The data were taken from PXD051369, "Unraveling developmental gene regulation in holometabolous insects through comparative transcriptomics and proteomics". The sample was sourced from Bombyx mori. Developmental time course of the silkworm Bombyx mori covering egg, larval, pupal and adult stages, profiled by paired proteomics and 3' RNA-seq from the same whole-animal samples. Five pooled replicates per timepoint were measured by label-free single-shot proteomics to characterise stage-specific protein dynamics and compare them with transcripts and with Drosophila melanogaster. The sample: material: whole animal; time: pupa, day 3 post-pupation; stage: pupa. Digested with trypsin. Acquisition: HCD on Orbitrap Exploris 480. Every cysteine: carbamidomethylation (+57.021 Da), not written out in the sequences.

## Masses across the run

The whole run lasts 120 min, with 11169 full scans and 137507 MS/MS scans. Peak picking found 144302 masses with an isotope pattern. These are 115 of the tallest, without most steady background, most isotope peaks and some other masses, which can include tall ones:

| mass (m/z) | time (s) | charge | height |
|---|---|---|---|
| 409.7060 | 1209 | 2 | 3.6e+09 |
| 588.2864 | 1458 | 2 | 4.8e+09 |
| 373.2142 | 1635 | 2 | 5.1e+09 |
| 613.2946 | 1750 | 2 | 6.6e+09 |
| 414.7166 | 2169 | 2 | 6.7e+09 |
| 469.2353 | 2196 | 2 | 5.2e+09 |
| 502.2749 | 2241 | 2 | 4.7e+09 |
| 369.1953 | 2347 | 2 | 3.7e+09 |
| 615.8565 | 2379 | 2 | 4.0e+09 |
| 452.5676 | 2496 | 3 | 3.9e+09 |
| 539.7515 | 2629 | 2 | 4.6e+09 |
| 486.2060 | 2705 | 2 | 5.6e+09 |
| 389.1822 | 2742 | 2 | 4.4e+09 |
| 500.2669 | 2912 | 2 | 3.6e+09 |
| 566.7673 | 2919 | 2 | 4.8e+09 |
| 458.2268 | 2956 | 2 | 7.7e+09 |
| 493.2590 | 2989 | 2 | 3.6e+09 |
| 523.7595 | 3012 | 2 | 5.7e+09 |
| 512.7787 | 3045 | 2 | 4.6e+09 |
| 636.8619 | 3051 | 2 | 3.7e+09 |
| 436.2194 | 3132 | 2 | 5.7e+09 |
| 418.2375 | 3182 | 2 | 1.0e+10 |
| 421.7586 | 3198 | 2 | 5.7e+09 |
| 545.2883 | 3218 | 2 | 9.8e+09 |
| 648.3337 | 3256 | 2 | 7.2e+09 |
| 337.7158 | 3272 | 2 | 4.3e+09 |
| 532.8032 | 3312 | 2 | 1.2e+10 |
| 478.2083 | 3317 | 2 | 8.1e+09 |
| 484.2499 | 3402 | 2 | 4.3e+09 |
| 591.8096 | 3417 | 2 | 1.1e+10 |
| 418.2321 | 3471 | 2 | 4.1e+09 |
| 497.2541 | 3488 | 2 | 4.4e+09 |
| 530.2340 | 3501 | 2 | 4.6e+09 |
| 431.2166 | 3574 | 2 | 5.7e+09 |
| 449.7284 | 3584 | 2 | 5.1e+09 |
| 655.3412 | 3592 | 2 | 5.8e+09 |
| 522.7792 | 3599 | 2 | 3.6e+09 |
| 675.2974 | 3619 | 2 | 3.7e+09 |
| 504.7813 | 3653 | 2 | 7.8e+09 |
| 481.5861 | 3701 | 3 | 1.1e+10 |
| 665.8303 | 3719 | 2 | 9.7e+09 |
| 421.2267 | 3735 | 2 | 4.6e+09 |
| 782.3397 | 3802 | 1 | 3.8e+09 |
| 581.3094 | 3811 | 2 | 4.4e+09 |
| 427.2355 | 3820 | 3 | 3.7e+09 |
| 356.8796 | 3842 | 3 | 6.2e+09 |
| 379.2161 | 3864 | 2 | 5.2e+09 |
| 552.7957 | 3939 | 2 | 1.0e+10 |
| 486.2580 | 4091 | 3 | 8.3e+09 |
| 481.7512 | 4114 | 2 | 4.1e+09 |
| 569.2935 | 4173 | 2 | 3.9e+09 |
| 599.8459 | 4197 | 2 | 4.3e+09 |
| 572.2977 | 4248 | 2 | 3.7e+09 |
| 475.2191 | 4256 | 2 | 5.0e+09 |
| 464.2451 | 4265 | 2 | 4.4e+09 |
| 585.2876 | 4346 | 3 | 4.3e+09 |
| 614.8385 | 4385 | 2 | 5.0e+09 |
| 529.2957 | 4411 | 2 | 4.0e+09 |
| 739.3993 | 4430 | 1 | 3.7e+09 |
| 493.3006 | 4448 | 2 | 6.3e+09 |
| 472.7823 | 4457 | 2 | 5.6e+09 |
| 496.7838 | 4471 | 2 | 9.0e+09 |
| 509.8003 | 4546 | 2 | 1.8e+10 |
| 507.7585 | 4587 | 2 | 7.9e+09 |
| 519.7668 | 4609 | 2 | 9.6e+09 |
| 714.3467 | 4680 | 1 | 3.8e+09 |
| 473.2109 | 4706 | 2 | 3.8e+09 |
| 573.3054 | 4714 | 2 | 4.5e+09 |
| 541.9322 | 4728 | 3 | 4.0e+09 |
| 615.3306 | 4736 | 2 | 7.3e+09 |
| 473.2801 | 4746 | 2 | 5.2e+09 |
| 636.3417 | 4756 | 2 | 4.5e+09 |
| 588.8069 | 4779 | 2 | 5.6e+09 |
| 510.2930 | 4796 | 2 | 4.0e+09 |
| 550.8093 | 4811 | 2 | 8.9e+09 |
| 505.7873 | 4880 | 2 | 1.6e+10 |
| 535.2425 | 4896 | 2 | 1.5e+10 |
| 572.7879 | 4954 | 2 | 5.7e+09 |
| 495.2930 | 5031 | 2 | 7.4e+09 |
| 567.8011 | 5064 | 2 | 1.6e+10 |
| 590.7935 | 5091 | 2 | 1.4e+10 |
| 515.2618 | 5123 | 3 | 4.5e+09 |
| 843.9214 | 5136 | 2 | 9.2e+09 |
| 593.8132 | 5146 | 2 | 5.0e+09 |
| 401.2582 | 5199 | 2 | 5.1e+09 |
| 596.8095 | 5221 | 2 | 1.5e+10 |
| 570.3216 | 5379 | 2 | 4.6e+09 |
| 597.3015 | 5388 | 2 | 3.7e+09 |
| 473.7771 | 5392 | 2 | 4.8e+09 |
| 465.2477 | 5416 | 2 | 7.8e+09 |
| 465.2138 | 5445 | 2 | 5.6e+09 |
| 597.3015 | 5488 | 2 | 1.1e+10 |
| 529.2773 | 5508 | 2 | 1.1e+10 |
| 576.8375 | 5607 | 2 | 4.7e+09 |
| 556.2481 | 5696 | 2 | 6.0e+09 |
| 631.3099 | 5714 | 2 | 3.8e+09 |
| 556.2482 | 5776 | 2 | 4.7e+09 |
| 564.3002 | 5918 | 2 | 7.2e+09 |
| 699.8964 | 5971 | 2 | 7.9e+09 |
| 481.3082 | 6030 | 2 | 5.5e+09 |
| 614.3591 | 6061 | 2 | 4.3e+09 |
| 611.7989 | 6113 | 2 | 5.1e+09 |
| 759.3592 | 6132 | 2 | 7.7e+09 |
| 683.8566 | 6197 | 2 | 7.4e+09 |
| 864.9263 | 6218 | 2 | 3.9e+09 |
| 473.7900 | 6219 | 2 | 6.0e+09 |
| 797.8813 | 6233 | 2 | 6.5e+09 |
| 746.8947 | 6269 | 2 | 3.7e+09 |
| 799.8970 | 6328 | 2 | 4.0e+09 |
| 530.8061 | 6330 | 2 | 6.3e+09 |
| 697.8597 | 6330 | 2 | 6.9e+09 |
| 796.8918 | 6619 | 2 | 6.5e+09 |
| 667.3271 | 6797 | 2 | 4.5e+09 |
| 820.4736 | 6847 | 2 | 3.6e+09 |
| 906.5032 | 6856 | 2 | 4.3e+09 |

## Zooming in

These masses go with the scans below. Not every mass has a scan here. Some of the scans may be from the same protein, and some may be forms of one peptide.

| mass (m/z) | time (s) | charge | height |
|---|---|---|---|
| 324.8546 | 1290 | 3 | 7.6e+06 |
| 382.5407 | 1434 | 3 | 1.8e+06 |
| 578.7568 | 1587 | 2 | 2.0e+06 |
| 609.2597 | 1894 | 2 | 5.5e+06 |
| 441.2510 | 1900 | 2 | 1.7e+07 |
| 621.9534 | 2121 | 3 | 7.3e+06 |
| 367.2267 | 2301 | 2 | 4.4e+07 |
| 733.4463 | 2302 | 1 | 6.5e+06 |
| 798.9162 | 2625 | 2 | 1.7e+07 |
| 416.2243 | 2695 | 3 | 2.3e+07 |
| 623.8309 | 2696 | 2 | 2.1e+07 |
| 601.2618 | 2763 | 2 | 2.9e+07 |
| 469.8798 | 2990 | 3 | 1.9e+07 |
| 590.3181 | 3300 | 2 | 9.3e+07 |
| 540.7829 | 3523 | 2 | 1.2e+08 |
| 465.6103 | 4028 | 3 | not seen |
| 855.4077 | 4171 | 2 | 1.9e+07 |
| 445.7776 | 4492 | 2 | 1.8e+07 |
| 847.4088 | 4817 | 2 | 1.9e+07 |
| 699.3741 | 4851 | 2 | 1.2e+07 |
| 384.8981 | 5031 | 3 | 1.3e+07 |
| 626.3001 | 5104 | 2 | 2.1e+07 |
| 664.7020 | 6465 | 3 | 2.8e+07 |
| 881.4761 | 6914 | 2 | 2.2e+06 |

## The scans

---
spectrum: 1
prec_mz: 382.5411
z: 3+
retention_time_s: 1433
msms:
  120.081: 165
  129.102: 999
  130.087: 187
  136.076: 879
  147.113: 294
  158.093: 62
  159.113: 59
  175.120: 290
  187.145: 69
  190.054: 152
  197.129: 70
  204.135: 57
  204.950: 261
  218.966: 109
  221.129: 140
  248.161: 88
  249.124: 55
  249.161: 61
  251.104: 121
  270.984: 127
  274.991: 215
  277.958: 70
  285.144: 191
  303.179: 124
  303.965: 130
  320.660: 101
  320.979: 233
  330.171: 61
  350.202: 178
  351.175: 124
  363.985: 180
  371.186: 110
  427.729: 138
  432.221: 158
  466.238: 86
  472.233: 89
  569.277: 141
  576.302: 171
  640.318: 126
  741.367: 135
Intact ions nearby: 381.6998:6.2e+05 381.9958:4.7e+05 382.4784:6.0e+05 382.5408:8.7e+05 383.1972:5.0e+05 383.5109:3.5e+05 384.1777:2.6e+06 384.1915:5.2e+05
Putative peptide: YKLTAHEGAR
Probability correct: 0.99
From: Lethal giant larvae homologue 2 domain-containing protein (A0A8R1WGK2)
Fragment assignments: imm(Y) 136.076, y1-NH3 158.093, y1 175.120, y5²⁺ 285.144, y3 303.179, y6²⁺ 320.660, y7²⁺ 371.186, y8²⁺ 427.729, y4 432.221, y5 569.277, y6 640.318, y7 741.367

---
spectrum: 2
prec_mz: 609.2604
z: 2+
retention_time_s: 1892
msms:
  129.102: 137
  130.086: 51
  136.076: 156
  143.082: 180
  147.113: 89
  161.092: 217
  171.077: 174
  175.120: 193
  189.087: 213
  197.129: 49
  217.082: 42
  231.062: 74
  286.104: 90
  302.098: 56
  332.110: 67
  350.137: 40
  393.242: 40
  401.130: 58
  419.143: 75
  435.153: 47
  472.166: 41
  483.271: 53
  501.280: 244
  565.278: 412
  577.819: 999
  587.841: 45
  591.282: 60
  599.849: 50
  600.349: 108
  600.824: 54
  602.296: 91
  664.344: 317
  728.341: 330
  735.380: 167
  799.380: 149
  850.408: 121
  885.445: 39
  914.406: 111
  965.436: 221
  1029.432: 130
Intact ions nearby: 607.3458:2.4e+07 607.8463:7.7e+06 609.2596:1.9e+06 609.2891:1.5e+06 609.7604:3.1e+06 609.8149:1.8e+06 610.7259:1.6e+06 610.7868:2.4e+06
Putative peptide: STDDAYGSM(+15.99)VR
Probability correct: 0.99
From: Lethal giant larvae homologue 2 domain-containing protein (A0A8R1WGK2)
Fragment assignments: imm(Y) 136.076, a2 161.092, b2-H2O 171.077, y1 175.120, b2 189.087, internal-TD 217.082, internal-DD 231.062, b3-H2O 286.104, internal-DDA 302.098, internal-TDD 332.110, internal-DAY 350.137, b4-H2O 401.130, b4 419.143, b5-H2O 472.166, y5-CH4SO 501.280, y5 565.278, y6-CH4SO 664.344, y6 728.341, y7-CH4SO 735.380, y7 799.380, y8-CH4SO 850.408, y8 914.406, y9-CH4SO 965.436, y9 1029.432

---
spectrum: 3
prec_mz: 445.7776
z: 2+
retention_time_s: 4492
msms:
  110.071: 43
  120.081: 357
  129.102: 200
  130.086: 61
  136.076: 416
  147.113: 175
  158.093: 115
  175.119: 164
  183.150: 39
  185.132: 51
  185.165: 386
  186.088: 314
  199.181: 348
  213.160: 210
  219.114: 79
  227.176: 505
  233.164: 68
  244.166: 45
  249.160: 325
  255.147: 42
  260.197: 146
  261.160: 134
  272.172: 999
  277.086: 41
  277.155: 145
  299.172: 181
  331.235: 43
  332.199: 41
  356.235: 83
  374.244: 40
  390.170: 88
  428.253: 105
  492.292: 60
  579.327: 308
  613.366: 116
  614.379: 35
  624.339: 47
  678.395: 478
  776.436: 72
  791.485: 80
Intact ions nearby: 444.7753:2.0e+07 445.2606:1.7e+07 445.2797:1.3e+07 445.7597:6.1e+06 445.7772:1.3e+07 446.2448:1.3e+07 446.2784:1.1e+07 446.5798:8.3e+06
Putative peptide: VLVSAFVR
Probability correct: 0.90
Close rivals: VLVEFRK, probability 0.10
From: N-terminal kinase-like protein (101736470, A0A8R1WER7)
Fragment assignments (top candidate): imm(F) 120.081, y1-NH3 158.093, y1 175.119, a2 185.165, b2 213.160, y4 492.292, y5 579.327, y6 678.395, y7 791.485

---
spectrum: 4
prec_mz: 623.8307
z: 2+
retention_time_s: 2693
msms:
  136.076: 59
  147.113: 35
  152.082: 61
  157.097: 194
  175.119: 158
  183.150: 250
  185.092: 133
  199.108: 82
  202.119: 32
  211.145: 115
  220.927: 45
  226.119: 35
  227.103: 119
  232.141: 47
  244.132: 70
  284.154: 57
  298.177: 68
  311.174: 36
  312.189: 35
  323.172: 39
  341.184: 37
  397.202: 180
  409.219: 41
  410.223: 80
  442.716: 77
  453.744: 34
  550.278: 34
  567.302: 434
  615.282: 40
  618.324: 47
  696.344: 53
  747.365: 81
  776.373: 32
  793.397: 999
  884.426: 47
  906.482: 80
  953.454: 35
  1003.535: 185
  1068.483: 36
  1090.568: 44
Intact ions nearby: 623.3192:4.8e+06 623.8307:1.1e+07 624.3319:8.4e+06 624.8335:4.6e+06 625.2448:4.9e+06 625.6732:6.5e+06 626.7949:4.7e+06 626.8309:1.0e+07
Putative peptide: GVSPLPEPGTHR
Probability correct: 0.99
From: Lethal giant larvae homologue 2 domain-containing protein (A0A8R1WGK2)
Fragment assignments: b2 157.097, y1 175.119, internal-PL-CO 183.150, internal-SP 185.092, internal-PE-CO 199.108, internal-PL 211.145, b3-H2O 226.119, internal-PE 227.103, b3 244.132, internal-SPL 298.177, b4-H2O 323.172, b4 341.184, y7²⁺ 397.202, y8²⁺ 453.744, y5-NH3 550.278, y5 567.302, y6 696.344, y7-NH3 776.373, y7 793.397, y8 906.482, y9 1003.535, y10 1090.568

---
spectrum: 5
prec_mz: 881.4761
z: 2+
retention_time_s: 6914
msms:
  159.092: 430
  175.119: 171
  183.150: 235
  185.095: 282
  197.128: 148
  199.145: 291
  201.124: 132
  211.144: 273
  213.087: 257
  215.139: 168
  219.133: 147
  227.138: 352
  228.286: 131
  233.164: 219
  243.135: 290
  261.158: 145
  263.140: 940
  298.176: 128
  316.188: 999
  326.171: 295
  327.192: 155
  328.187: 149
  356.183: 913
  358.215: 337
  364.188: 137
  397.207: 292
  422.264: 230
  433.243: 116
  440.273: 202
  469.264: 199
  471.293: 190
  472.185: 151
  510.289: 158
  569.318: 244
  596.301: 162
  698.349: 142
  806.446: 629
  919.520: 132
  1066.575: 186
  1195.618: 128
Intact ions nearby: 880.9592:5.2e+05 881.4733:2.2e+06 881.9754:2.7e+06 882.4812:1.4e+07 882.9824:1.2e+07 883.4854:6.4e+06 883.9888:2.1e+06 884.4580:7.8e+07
Putative peptide: no peptide assigned

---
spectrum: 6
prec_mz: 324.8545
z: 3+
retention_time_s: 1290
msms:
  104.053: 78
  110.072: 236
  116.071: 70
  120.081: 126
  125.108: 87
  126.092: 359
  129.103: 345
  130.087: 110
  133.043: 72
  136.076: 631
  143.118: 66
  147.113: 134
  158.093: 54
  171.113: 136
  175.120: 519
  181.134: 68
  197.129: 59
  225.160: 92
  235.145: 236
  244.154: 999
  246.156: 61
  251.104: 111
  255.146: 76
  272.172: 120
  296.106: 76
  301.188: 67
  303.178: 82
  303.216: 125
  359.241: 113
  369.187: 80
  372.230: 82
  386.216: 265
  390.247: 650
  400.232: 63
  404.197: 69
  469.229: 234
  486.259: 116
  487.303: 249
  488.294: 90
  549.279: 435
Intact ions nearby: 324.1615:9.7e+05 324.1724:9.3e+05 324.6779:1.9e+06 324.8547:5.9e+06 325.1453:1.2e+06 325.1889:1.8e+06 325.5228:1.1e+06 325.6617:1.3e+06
Putative peptide: unassigned

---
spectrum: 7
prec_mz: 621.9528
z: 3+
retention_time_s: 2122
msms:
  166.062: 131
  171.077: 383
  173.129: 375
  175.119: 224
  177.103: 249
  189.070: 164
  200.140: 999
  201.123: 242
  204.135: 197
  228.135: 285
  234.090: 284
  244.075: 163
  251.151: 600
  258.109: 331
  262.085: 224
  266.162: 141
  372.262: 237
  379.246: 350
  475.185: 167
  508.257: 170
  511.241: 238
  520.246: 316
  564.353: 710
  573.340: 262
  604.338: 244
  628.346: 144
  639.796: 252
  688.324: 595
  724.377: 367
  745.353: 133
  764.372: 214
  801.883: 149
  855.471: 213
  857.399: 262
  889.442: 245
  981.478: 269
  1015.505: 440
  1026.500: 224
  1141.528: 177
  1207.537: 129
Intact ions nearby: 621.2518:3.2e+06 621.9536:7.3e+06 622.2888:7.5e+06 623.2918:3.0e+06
Putative peptide: CTLNPHDHGSGDTPISR
Probability correct: 0.99
From: Lethal giant larvae homologue 2 domain-containing protein (A0A8R1WGK2)
Fragment assignments: y1 175.119, y4-NH3²⁺ 228.135, a2 234.090, b2-H2O 244.075, b2 262.085, y5 573.340, y12²⁺ 639.796, y13²⁺ 688.324, y15²⁺ 801.883, y9 889.442, y10 1026.500, y11 1141.528

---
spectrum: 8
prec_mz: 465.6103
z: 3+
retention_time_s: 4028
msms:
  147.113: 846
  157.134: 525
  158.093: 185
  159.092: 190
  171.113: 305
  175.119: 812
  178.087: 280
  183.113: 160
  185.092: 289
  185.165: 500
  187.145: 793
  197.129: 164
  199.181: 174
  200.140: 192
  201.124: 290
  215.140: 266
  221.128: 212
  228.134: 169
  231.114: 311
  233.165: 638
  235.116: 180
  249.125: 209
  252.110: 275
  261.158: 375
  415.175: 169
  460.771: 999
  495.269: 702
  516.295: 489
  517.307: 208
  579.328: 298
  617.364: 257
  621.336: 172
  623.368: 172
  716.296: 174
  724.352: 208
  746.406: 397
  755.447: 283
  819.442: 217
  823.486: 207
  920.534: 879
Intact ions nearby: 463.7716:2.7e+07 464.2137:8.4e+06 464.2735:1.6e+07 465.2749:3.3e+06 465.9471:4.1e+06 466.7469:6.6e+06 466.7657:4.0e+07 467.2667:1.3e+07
Putative peptide: IFTLPSLKPHNK
Probability correct: 0.99
From: Lethal giant larvae homologue 2 domain-containing protein (A0A8R1WGK2)
Fragment assignments: y1 147.113, a2 233.165, b2 261.158, y8²⁺ 460.771, y4 495.269, y9²⁺ 517.307, y5 623.368, y7 823.486, y8 920.534

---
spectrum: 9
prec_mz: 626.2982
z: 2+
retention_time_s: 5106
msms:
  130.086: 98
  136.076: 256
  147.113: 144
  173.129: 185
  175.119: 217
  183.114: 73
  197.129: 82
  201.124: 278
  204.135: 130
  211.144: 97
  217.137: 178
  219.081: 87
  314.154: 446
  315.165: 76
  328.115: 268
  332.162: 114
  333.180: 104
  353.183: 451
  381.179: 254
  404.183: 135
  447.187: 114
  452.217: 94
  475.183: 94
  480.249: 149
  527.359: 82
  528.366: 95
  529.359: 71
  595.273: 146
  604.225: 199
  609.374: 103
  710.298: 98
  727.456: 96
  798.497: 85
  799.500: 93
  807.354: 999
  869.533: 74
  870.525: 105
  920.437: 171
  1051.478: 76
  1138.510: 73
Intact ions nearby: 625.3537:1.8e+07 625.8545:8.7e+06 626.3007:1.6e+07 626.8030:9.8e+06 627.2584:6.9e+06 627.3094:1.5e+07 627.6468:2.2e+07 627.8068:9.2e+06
Putative peptide: LSMLPDDFEGK
Probability correct: 0.99
From: Vacuolar protein sorting-associated protein 28 homolog (A0A8R2M4U0)
Fragment assignments: y1-NH3 130.086, y1 147.113, a2 173.129, b2-H2O 183.114, b2 201.124, y2 204.135, internal-LP 211.144, internal-SM 219.081, b3-H2O 314.154, y3-H2O 315.165, internal-PDD 328.115, b3 332.162, y3 333.180, y7²⁺ 404.183, internal-PDDF 475.183, y4 480.249, y5 595.273, internal-PDDFE 604.225, y6 710.298, y7 807.354, y8 920.437, y9 1051.478, y10 1138.510

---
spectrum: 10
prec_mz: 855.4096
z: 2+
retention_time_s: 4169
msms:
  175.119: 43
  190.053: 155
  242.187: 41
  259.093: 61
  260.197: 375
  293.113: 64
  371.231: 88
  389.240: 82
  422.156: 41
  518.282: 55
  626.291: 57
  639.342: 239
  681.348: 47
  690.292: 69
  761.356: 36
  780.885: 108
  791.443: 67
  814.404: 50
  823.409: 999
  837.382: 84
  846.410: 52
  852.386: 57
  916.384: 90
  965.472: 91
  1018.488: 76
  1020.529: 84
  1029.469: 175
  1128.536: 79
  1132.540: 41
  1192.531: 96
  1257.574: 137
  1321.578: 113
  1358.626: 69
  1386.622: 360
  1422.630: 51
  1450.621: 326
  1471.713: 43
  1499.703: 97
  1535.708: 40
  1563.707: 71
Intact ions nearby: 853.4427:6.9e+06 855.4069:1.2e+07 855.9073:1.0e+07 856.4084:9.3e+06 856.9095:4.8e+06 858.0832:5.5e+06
Putative peptide: (+42.01)-M(+15.99)QDTRPELYEEIK
Probability correct: 0.99
From: Vacuolar protein sorting-associated protein 28 homolog (A0A8R2M4U0)
Fragment assignments: b1 190.053, y2-H2O 242.187, internal-EE 259.093, y2 260.197, internal-YE 293.113, y3-H2O 371.231, y3 389.240, internal-YEE 422.156, y4 518.282, b5-CH4SO 626.291, y10²⁺ 639.342, y5 681.348, b5 690.292, p-CH4SO²⁺ 823.409, p-H2O²⁺ 846.410, b7-CH4SO 852.386, b7 916.384, b8-CH4SO 965.472, y8 1020.529, b8 1029.469, b9-CH4SO 1128.536, b9 1192.531, b10-CH4SO 1257.574, b10 1321.578, b11-CH4SO 1386.622, a11 1422.630, b11 1450.621, b12-CH4SO 1499.703, a12 1535.708, b12 1563.707

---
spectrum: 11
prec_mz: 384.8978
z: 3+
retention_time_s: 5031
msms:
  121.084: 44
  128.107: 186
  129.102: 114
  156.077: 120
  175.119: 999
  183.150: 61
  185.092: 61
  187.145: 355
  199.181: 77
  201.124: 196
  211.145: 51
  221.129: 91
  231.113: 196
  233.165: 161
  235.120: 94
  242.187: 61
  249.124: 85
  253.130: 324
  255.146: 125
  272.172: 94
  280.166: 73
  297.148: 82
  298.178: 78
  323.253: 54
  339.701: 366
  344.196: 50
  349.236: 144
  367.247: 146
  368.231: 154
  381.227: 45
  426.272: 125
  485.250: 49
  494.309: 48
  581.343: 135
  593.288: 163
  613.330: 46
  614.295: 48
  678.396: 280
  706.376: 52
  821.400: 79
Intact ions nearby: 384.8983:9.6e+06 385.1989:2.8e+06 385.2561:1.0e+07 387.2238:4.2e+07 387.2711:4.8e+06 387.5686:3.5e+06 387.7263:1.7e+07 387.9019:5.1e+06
Relative to scan 8, this peptide measures about 242.14 Da lighter. Shifted by that mass, divided by the ion's charge: scan 8's y4 to 253.130 (y2 here), y5 to 381.227 (y3 here), y7 to 581.343 (y5 here), y8 to 678.396 (y6 here), y8²⁺ to 339.701 (y6²⁺ here).
Putative peptide: IFTLPSLKPH
Probability correct: 0.99
From: Lethal giant larvae homologue 2 domain-containing protein (A0A8R1WGK2)
Fragment assignments: y1 156.077, a2 233.165, y2-H2O 235.120, y2 253.130, y8³⁺ 298.178, y6²⁺ 339.701, b3-H2O 344.196, y3 381.227, internal-PSLK 426.272, y4 494.309, y5 581.343, y6 678.396

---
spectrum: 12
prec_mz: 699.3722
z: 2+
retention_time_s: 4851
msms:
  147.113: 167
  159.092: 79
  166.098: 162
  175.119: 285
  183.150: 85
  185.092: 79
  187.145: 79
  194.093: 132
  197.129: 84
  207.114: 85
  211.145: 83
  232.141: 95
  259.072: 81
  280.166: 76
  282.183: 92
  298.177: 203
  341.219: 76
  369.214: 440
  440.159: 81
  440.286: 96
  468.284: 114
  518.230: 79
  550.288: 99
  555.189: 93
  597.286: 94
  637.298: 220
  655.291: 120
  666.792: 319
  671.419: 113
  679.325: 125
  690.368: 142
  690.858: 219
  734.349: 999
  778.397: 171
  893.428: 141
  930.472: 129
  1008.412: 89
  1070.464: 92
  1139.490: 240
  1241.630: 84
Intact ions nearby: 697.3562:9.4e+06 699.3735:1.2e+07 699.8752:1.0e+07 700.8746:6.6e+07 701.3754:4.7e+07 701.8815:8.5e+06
Putative peptide: SPLAVPVPPPTDAH
Probability correct: 0.85
From: Lethal giant larvae homologue 2 domain-containing protein (A0A8R1WGK2)
Fragment assignments: internal-PL-CO 183.150, b2 185.092, internal-VP 197.129, internal-PL 211.145, b3-H2O 280.166, internal-PLA 282.183, b3 298.177, a4 341.219, b4 369.214, a5 440.286, b5 468.284, y6 637.298, p-H2O²⁺ 690.368, p-NH3²⁺ 690.858, y7 734.349, y9 930.472

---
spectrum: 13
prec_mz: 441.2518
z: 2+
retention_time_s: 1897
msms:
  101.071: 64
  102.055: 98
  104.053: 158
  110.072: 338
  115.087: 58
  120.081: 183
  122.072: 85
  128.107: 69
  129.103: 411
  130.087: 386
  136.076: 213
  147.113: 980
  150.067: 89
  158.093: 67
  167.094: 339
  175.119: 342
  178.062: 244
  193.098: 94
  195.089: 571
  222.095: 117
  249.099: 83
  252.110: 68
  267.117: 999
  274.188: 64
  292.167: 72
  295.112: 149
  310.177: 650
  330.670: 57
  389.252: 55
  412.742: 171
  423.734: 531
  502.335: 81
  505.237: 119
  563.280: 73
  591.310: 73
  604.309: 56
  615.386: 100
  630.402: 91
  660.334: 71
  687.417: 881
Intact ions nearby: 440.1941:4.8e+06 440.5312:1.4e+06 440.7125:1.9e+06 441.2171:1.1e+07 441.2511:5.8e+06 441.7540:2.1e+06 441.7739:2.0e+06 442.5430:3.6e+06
Putative peptide: GHGQLTLR
Probability correct: 0.99
From: Lethal giant larvae homologue 2 domain-containing protein (A0A8R1WGK2)
Fragment assignments: imm(Q) 101.071, imm(H) 110.072, y1-NH3 158.093, a2 167.094, y1 175.119, b2 195.089, b3 252.110, y3 389.252, y7²⁺ 412.742, y4 502.335, y5 630.402, y6 687.417

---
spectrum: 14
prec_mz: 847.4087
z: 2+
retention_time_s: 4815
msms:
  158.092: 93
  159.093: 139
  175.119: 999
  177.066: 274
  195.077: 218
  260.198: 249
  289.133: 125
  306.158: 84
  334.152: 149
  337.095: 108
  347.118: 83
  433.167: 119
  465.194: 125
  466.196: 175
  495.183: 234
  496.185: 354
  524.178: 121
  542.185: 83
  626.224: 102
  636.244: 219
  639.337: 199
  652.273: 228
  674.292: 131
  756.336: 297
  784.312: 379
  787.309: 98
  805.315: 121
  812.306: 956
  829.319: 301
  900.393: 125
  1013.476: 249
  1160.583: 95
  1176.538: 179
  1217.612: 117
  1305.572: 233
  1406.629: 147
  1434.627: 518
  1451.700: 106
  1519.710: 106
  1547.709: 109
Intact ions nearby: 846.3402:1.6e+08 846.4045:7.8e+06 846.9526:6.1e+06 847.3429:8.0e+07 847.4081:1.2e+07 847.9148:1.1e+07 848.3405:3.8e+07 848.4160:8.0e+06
Relative to scan 10, the neutral mass is about 16.00 Da lighter. Shared peaks include that scan's y2 and y10²⁺. Shifted by that mass: that scan's b5 to 674.292, b7 to 900.393, b8 to 1013.476, b9 to 1176.538, b10 to 1305.572.
Putative peptide: (+42.01)-MQDTRPELYEEIK
Probability correct: 0.99
From: Vacuolar protein sorting-associated protein 28 homolog (A0A8R2M4U0)
Fragment assignments: y2 260.198, y10²⁺ 639.337, b5 674.292, b7 900.393, b8 1013.476, b9 1176.538, b10 1305.572, a11 1406.629, b11 1434.627, a12 1519.710, b12 1547.709

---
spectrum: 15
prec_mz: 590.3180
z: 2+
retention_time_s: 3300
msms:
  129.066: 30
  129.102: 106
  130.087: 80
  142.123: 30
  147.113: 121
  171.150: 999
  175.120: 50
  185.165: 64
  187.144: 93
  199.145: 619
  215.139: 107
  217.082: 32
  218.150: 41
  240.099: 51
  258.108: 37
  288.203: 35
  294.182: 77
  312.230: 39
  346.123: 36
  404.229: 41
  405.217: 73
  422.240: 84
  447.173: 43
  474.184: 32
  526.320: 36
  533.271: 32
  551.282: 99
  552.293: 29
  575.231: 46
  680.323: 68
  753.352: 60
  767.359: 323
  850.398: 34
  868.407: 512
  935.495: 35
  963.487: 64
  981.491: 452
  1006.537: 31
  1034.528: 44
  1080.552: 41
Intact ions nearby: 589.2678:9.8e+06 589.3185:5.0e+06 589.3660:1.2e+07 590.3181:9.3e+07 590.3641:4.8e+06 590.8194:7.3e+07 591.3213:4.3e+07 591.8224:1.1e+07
Putative peptide: VVITSEEQFK
Probability correct: 0.99
From: Lethal giant larvae homologue 2 domain-containing protein (A0A8R1WGK2)
Fragment assignments: y1-H2O 129.102, y1-NH3 130.087, y1 147.113, a2 171.150, internal-IT-CO 187.144, b2 199.145, internal-IT 215.139, internal-SE 217.082, internal-EQ-H2O 240.099, internal-EQ 258.108, y2 294.182, b3 312.230, internal-SEE 346.123, y3-H2O 404.229, y3-NH3 405.217, y3 422.240, internal-TSEE 447.173, internal-SEEQ 474.184, y4-H2O 533.271, y4 551.282, y5 680.323, y6 767.359, y7-H2O 850.398, y7 868.407, y8-H2O 963.487, y8 981.491, y9 1080.552

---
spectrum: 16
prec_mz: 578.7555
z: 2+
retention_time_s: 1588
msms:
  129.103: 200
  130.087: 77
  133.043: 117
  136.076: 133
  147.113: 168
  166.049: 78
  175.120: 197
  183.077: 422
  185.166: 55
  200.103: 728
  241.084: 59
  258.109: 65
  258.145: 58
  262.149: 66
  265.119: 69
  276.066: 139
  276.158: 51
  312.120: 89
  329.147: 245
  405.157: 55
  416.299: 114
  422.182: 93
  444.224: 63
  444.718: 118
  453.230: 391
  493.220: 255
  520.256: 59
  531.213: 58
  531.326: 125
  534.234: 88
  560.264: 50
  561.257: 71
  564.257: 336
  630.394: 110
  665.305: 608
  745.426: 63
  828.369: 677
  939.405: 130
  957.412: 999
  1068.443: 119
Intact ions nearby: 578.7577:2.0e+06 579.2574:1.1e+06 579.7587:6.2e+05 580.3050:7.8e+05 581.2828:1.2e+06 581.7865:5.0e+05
Putative peptide: AQEYTAACSR
Probability correct: 0.99
From: Vacuolar protein sorting-associated protein 28 homolog (A0A8R2M4U0)
Fragment assignments: imm(C(cam)) 133.043, imm(Y) 136.076, y1 175.120, b2-NH3 183.077, b2 200.103, internal-QE 258.109, y2 262.149, internal-YT 265.119, b3-NH3 312.120, b3 329.147, y3-NH3 405.157, y3 422.182, y4 493.220, y9-H2O²⁺ 534.234, y5 564.257, y6 665.305, y7 828.369, y8-H2O 939.405, y8 957.412, y9-NH3 1068.443

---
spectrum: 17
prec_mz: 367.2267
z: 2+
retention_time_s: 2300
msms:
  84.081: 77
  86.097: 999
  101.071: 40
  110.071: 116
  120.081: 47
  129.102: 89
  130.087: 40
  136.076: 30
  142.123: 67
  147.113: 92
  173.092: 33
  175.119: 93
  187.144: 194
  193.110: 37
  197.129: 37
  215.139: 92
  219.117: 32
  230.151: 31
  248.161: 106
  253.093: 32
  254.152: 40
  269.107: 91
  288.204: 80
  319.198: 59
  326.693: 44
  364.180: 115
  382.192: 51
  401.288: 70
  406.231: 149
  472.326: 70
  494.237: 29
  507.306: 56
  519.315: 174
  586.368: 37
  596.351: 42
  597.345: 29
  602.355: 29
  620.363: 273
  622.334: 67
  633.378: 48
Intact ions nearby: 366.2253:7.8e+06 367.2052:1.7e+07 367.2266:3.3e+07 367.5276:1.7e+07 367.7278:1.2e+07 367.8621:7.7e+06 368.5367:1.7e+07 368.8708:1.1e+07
Putative peptide: ITLSATK
Probability correct: 0.95
From: Lethal giant larvae homologue 2 domain-containing protein (A0A8R1WGK2)
Fragment assignments: imm(K-NH3) 84.081, imm(L/I) 86.097, y1-H2O 129.102, y1-NH3 130.087, y1 147.113, internal-AT 173.092, a2 187.144, b2-H2O 197.129, b2 215.139, y2-H2O 230.151, y2 248.161, y3 319.198, y4 406.231, y5 519.315, y6-H2O 602.355, y6 620.363

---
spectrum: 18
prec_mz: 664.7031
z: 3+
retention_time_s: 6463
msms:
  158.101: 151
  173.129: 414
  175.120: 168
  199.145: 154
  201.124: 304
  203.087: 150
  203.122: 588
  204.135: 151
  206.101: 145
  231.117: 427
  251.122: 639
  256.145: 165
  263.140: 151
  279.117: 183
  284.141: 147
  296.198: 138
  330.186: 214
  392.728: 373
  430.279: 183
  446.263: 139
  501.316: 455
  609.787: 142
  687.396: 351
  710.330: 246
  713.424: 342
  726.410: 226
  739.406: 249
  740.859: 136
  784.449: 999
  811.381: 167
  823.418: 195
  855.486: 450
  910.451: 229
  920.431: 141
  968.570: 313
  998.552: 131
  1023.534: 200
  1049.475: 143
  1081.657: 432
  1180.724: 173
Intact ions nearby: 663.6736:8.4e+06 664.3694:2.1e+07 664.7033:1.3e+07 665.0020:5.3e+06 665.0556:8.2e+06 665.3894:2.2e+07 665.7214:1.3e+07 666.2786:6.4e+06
Putative peptide: VTIAECHVLLAPWAAALR as its M+1 isotope
Probability correct: 0.99
From: Lethal giant larvae homologue 2 domain-containing protein (A0A8R1WGK2)
Fragment assignments: a2 173.129, y1 175.120, b2 201.124, internal-PW-CO 256.145, internal-PW 284.141, b3-H2O 296.198, y7²⁺ 392.728, y4 430.279, y5 501.316, y6 687.396, y13²⁺ 739.406, y7 784.449, b7 811.381, y8 855.486, b8 910.451, y9 968.570, b9 1023.534, y10 1081.657, y11 1180.724

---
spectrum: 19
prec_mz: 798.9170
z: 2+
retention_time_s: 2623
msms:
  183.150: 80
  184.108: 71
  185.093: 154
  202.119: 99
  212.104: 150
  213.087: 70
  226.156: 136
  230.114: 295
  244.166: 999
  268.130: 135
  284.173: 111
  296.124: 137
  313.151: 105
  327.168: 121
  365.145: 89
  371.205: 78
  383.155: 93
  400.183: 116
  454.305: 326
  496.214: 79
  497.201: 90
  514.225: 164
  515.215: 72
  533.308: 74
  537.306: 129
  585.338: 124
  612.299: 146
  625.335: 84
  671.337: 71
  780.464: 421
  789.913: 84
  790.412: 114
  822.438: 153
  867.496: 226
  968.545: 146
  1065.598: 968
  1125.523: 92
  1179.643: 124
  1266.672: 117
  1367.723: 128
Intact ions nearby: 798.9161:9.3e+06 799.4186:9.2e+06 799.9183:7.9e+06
Putative peptide: QTTSNPTSPTQPIPK
Probability correct: 0.99
From: Lethal giant larvae homologue 2 domain-containing protein (A0A8R1WGK2)
Fragment assignments: internal-SP 185.093, a2 202.119, b2-H2O 212.104, b2-NH3 213.087, y2-H2O 226.156, b2 230.114, y2 244.166, b3-H2O 313.151, internal-PTQ 327.168, b4-H2O 400.183, y4 454.305, b5-H2O 514.225, b5-NH3 515.215, y10²⁺ 533.308, internal-PTQPI 537.306, internal-PTSPTQ 612.299, y7 780.464, p-H2O²⁺ 789.913, p-NH3²⁺ 790.412, y8 867.496, y9 968.545, y10 1065.598, b11-H2O 1125.523, y11 1179.643, y12 1266.672, y13 1367.723

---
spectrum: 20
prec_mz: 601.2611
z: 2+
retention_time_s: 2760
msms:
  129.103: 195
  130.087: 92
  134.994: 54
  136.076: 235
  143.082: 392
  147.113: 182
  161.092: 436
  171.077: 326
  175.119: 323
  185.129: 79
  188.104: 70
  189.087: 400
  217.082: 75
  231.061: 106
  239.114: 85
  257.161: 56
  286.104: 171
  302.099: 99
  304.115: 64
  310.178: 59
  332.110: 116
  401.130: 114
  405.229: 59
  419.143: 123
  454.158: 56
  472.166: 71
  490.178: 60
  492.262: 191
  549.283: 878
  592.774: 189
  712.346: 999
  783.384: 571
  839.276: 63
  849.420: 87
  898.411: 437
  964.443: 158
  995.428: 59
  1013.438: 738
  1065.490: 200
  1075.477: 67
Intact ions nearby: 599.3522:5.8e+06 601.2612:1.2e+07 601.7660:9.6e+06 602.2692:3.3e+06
Compared with scan 2, this peptide measures about 16.00 Da lighter. Shared peaks include scan 2's b2, b4 and y1. Moved by the same mass: scan 2's y5 to 549.283, y6 to 712.346, y7 to 783.384, y8 to 898.411, y9 to 1013.438.
Putative peptide: STDDAYGSMVR
Probability correct: 0.99
From: Lethal giant larvae homologue 2 domain-containing protein (A0A8R1WGK2)
Fragment assignments: imm(Y) 136.076, a2 161.092, b2-H2O 171.077, y1 175.119, b2 189.087, internal-TD 217.082, internal-DD 231.061, y2-NH3 257.161, b3-H2O 286.104, internal-DDA 302.099, b3 304.115, internal-TDD 332.110, b4-H2O 401.130, y3 405.229, b4 419.143, b5-H2O 472.166, b5 490.178, y4 492.262, y5 549.283, y6 712.346, y7 783.384, y8 898.411, y9-H2O 995.428, y9 1013.438

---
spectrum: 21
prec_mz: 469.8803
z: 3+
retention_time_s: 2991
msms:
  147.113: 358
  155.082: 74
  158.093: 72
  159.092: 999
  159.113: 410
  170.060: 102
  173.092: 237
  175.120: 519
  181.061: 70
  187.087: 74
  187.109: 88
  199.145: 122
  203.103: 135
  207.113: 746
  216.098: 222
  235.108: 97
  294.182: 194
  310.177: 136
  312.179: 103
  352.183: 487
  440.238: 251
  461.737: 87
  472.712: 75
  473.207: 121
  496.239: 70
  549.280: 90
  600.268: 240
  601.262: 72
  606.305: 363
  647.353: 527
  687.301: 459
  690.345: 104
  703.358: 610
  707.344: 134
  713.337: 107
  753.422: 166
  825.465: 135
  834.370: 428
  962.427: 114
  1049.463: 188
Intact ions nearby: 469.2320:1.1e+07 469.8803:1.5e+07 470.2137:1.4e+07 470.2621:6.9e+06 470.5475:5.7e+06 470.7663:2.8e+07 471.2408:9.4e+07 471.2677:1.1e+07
Putative peptide: TAWSQFSCGAHR
Probability correct: 0.99
From: Lethal giant larvae homologue 2 domain-containing protein (A0A8R1WGK2)
Fragment assignments: b2-H2O 155.082, y1-NH3 158.093, imm(W) 159.092, b2 173.092, y1 175.120, internal-FS-CO 207.113, internal-SQ 216.098, internal-FS 235.108, y2 312.179, y4 440.238, y8-H2O²⁺ 472.712, y8-NH3²⁺ 473.207, y5 600.268, y6 687.301, y7 834.370, y8 962.427, y9 1049.463

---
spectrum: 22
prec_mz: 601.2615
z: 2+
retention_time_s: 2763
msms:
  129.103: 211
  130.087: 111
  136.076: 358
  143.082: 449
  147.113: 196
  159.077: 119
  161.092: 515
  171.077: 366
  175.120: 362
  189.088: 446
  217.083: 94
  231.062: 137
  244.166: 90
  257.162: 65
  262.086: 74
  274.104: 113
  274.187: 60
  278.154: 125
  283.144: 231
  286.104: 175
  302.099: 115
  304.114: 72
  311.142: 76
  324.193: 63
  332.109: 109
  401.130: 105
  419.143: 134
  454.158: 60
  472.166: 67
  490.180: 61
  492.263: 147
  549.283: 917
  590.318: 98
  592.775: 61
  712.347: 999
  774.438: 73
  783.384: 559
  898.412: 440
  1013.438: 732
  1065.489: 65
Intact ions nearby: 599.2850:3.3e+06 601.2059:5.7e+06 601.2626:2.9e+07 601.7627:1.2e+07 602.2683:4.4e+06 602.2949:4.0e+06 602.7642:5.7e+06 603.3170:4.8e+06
Same precursor as scan 20 and at about the same time. The peaks in common include scan 20's b5, y1, y4, y5, y6, y7, y8 and y9.
Putative peptide: STDDAYGSMVR
Probability correct: 0.99
From: Lethal giant larvae homologue 2 domain-containing protein (A0A8R1WGK2)
Fragment assignments: imm(Y) 136.076, a2 161.092, b2-H2O 171.077, y1 175.120, b2 189.088, internal-TD 217.083, internal-DD 231.062, y2-NH3 257.162, y2 274.187, b3-H2O 286.104, internal-DDA 302.099, b3 304.114, internal-TDD 332.109, b4-H2O 401.130, b4 419.143, b5-H2O 472.166, b5 490.180, y4 492.263, y5 549.283, y6 712.347, y7 783.384, y8 898.412, y9 1013.438

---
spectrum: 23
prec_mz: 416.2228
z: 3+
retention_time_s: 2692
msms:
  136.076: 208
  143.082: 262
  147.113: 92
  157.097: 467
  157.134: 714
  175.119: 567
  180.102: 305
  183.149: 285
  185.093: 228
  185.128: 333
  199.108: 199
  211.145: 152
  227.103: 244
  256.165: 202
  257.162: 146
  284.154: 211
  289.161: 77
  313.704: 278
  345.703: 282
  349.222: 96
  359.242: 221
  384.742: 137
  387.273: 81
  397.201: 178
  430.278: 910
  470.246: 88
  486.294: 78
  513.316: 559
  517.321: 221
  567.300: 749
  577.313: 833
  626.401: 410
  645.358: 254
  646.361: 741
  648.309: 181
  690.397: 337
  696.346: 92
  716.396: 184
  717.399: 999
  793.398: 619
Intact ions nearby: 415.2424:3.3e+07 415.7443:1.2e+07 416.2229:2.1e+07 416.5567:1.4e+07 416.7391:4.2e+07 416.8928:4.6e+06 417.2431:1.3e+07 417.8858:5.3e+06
The same neutral mass as scan 4, in a different charge state and at about the same time. Recurring here: that scan's b2, y1, y5, y6, y7 and y7²⁺.
Putative peptide: GVSPLPEPGTHR
Probability correct: 0.99
From: Lethal giant larvae homologue 2 domain-containing protein (A0A8R1WGK2)
Fragment assignments: b2 157.097, y1 175.119, y5²⁺ 284.154, y7²⁺ 397.201, y4 470.246, y5 567.300, y6 696.346, y7 793.398
Probably co-isolated: AALM(+15.99)AAIR, 2+, precursor 416.74. Ions: b2 143.082, b3 256.165, y3 359.242, y4 430.278, y5 577.313, y6 690.397

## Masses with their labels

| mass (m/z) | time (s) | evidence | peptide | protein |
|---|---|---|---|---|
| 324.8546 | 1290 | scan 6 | unassigned | - |
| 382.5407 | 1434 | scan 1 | YKLTAHEGAR | Lethal giant larvae homologue 2 domain-containing protein (A0A8R1WGK2) |
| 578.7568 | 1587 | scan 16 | AQEYTAACSR | Vacuolar protein sorting-associated protein 28 homolog (A0A8R2M4U0) |
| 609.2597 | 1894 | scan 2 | STDDAYGSM(+15.99)VR | Lethal giant larvae homologue 2 domain-containing protein (A0A8R1WGK2) |
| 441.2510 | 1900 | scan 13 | GHGQLTLR | Lethal giant larvae homologue 2 domain-containing protein (A0A8R1WGK2) |
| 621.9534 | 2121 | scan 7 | CTLNPHDHGSGDTPISR | Lethal giant larvae homologue 2 domain-containing protein (A0A8R1WGK2) |
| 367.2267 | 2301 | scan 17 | ITLSATK | Lethal giant larvae homologue 2 domain-containing protein (A0A8R1WGK2) |
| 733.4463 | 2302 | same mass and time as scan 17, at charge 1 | ITLSATK | Lethal giant larvae homologue 2 domain-containing protein (A0A8R1WGK2) |
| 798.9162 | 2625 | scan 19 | QTTSNPTSPTQPIPK | Lethal giant larvae homologue 2 domain-containing protein (A0A8R1WGK2) |
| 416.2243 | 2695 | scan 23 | GVSPLPEPGTHR | Lethal giant larvae homologue 2 domain-containing protein (A0A8R1WGK2) |
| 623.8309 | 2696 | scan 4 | GVSPLPEPGTHR | Lethal giant larvae homologue 2 domain-containing protein (A0A8R1WGK2) |
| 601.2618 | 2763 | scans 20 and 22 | STDDAYGSMVR | Lethal giant larvae homologue 2 domain-containing protein (A0A8R1WGK2) |
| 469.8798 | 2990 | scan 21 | TAWSQFSCGAHR | Lethal giant larvae homologue 2 domain-containing protein (A0A8R1WGK2) |
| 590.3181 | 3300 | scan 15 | VVITSEEQFK | Lethal giant larvae homologue 2 domain-containing protein (A0A8R1WGK2) |
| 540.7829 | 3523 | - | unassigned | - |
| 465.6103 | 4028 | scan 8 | IFTLPSLKPHNK | Lethal giant larvae homologue 2 domain-containing protein (A0A8R1WGK2) |
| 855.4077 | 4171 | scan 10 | (+42.01)-M(+15.99)QDTRPELYEEIK | Vacuolar protein sorting-associated protein 28 homolog (A0A8R2M4U0) |
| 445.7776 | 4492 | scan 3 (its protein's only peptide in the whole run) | VLVSAFVR | N-terminal kinase-like protein (A0A8R1WER7) (rests on one peptide) |
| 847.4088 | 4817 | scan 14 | (+42.01)-MQDTRPELYEEIK | Vacuolar protein sorting-associated protein 28 homolog (A0A8R2M4U0) |
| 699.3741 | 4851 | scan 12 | SPLAVPVPPPTDAH | Lethal giant larvae homologue 2 domain-containing protein (A0A8R1WGK2) |
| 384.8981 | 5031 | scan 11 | IFTLPSLKPH | Lethal giant larvae homologue 2 domain-containing protein (A0A8R1WGK2) |
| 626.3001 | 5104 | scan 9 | LSMLPDDFEGK | Vacuolar protein sorting-associated protein 28 homolog (A0A8R2M4U0) |
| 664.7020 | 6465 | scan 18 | VTIAECHVLLAPWAAALR as its M+1 isotope | Lethal giant larvae homologue 2 domain-containing protein (A0A8R1WGK2) |
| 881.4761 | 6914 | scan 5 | unassigned | - |

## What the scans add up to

- Scans 1, 2, 4, 7, 8, 11, 12, 13, 15, 17, 18, 19, 20, 21, 22 and 23: 13 peptides of Lethal giant larvae homologue 2 domain-containing protein (A0A8R1WGK2). These scans cover residues 575-582, 643-659, 683-697, 722-732, 816-859, 863-874, 934-958 and 1092-1105 of its 1105 residues.
- Scans 9, 10, 14 and 16: 3 peptides of Vacuolar protein sorting-associated protein 28 homolog (A0A8R2M4U0). These scans cover residues 1-13, 51-60 and 155-165 of its 210 residues.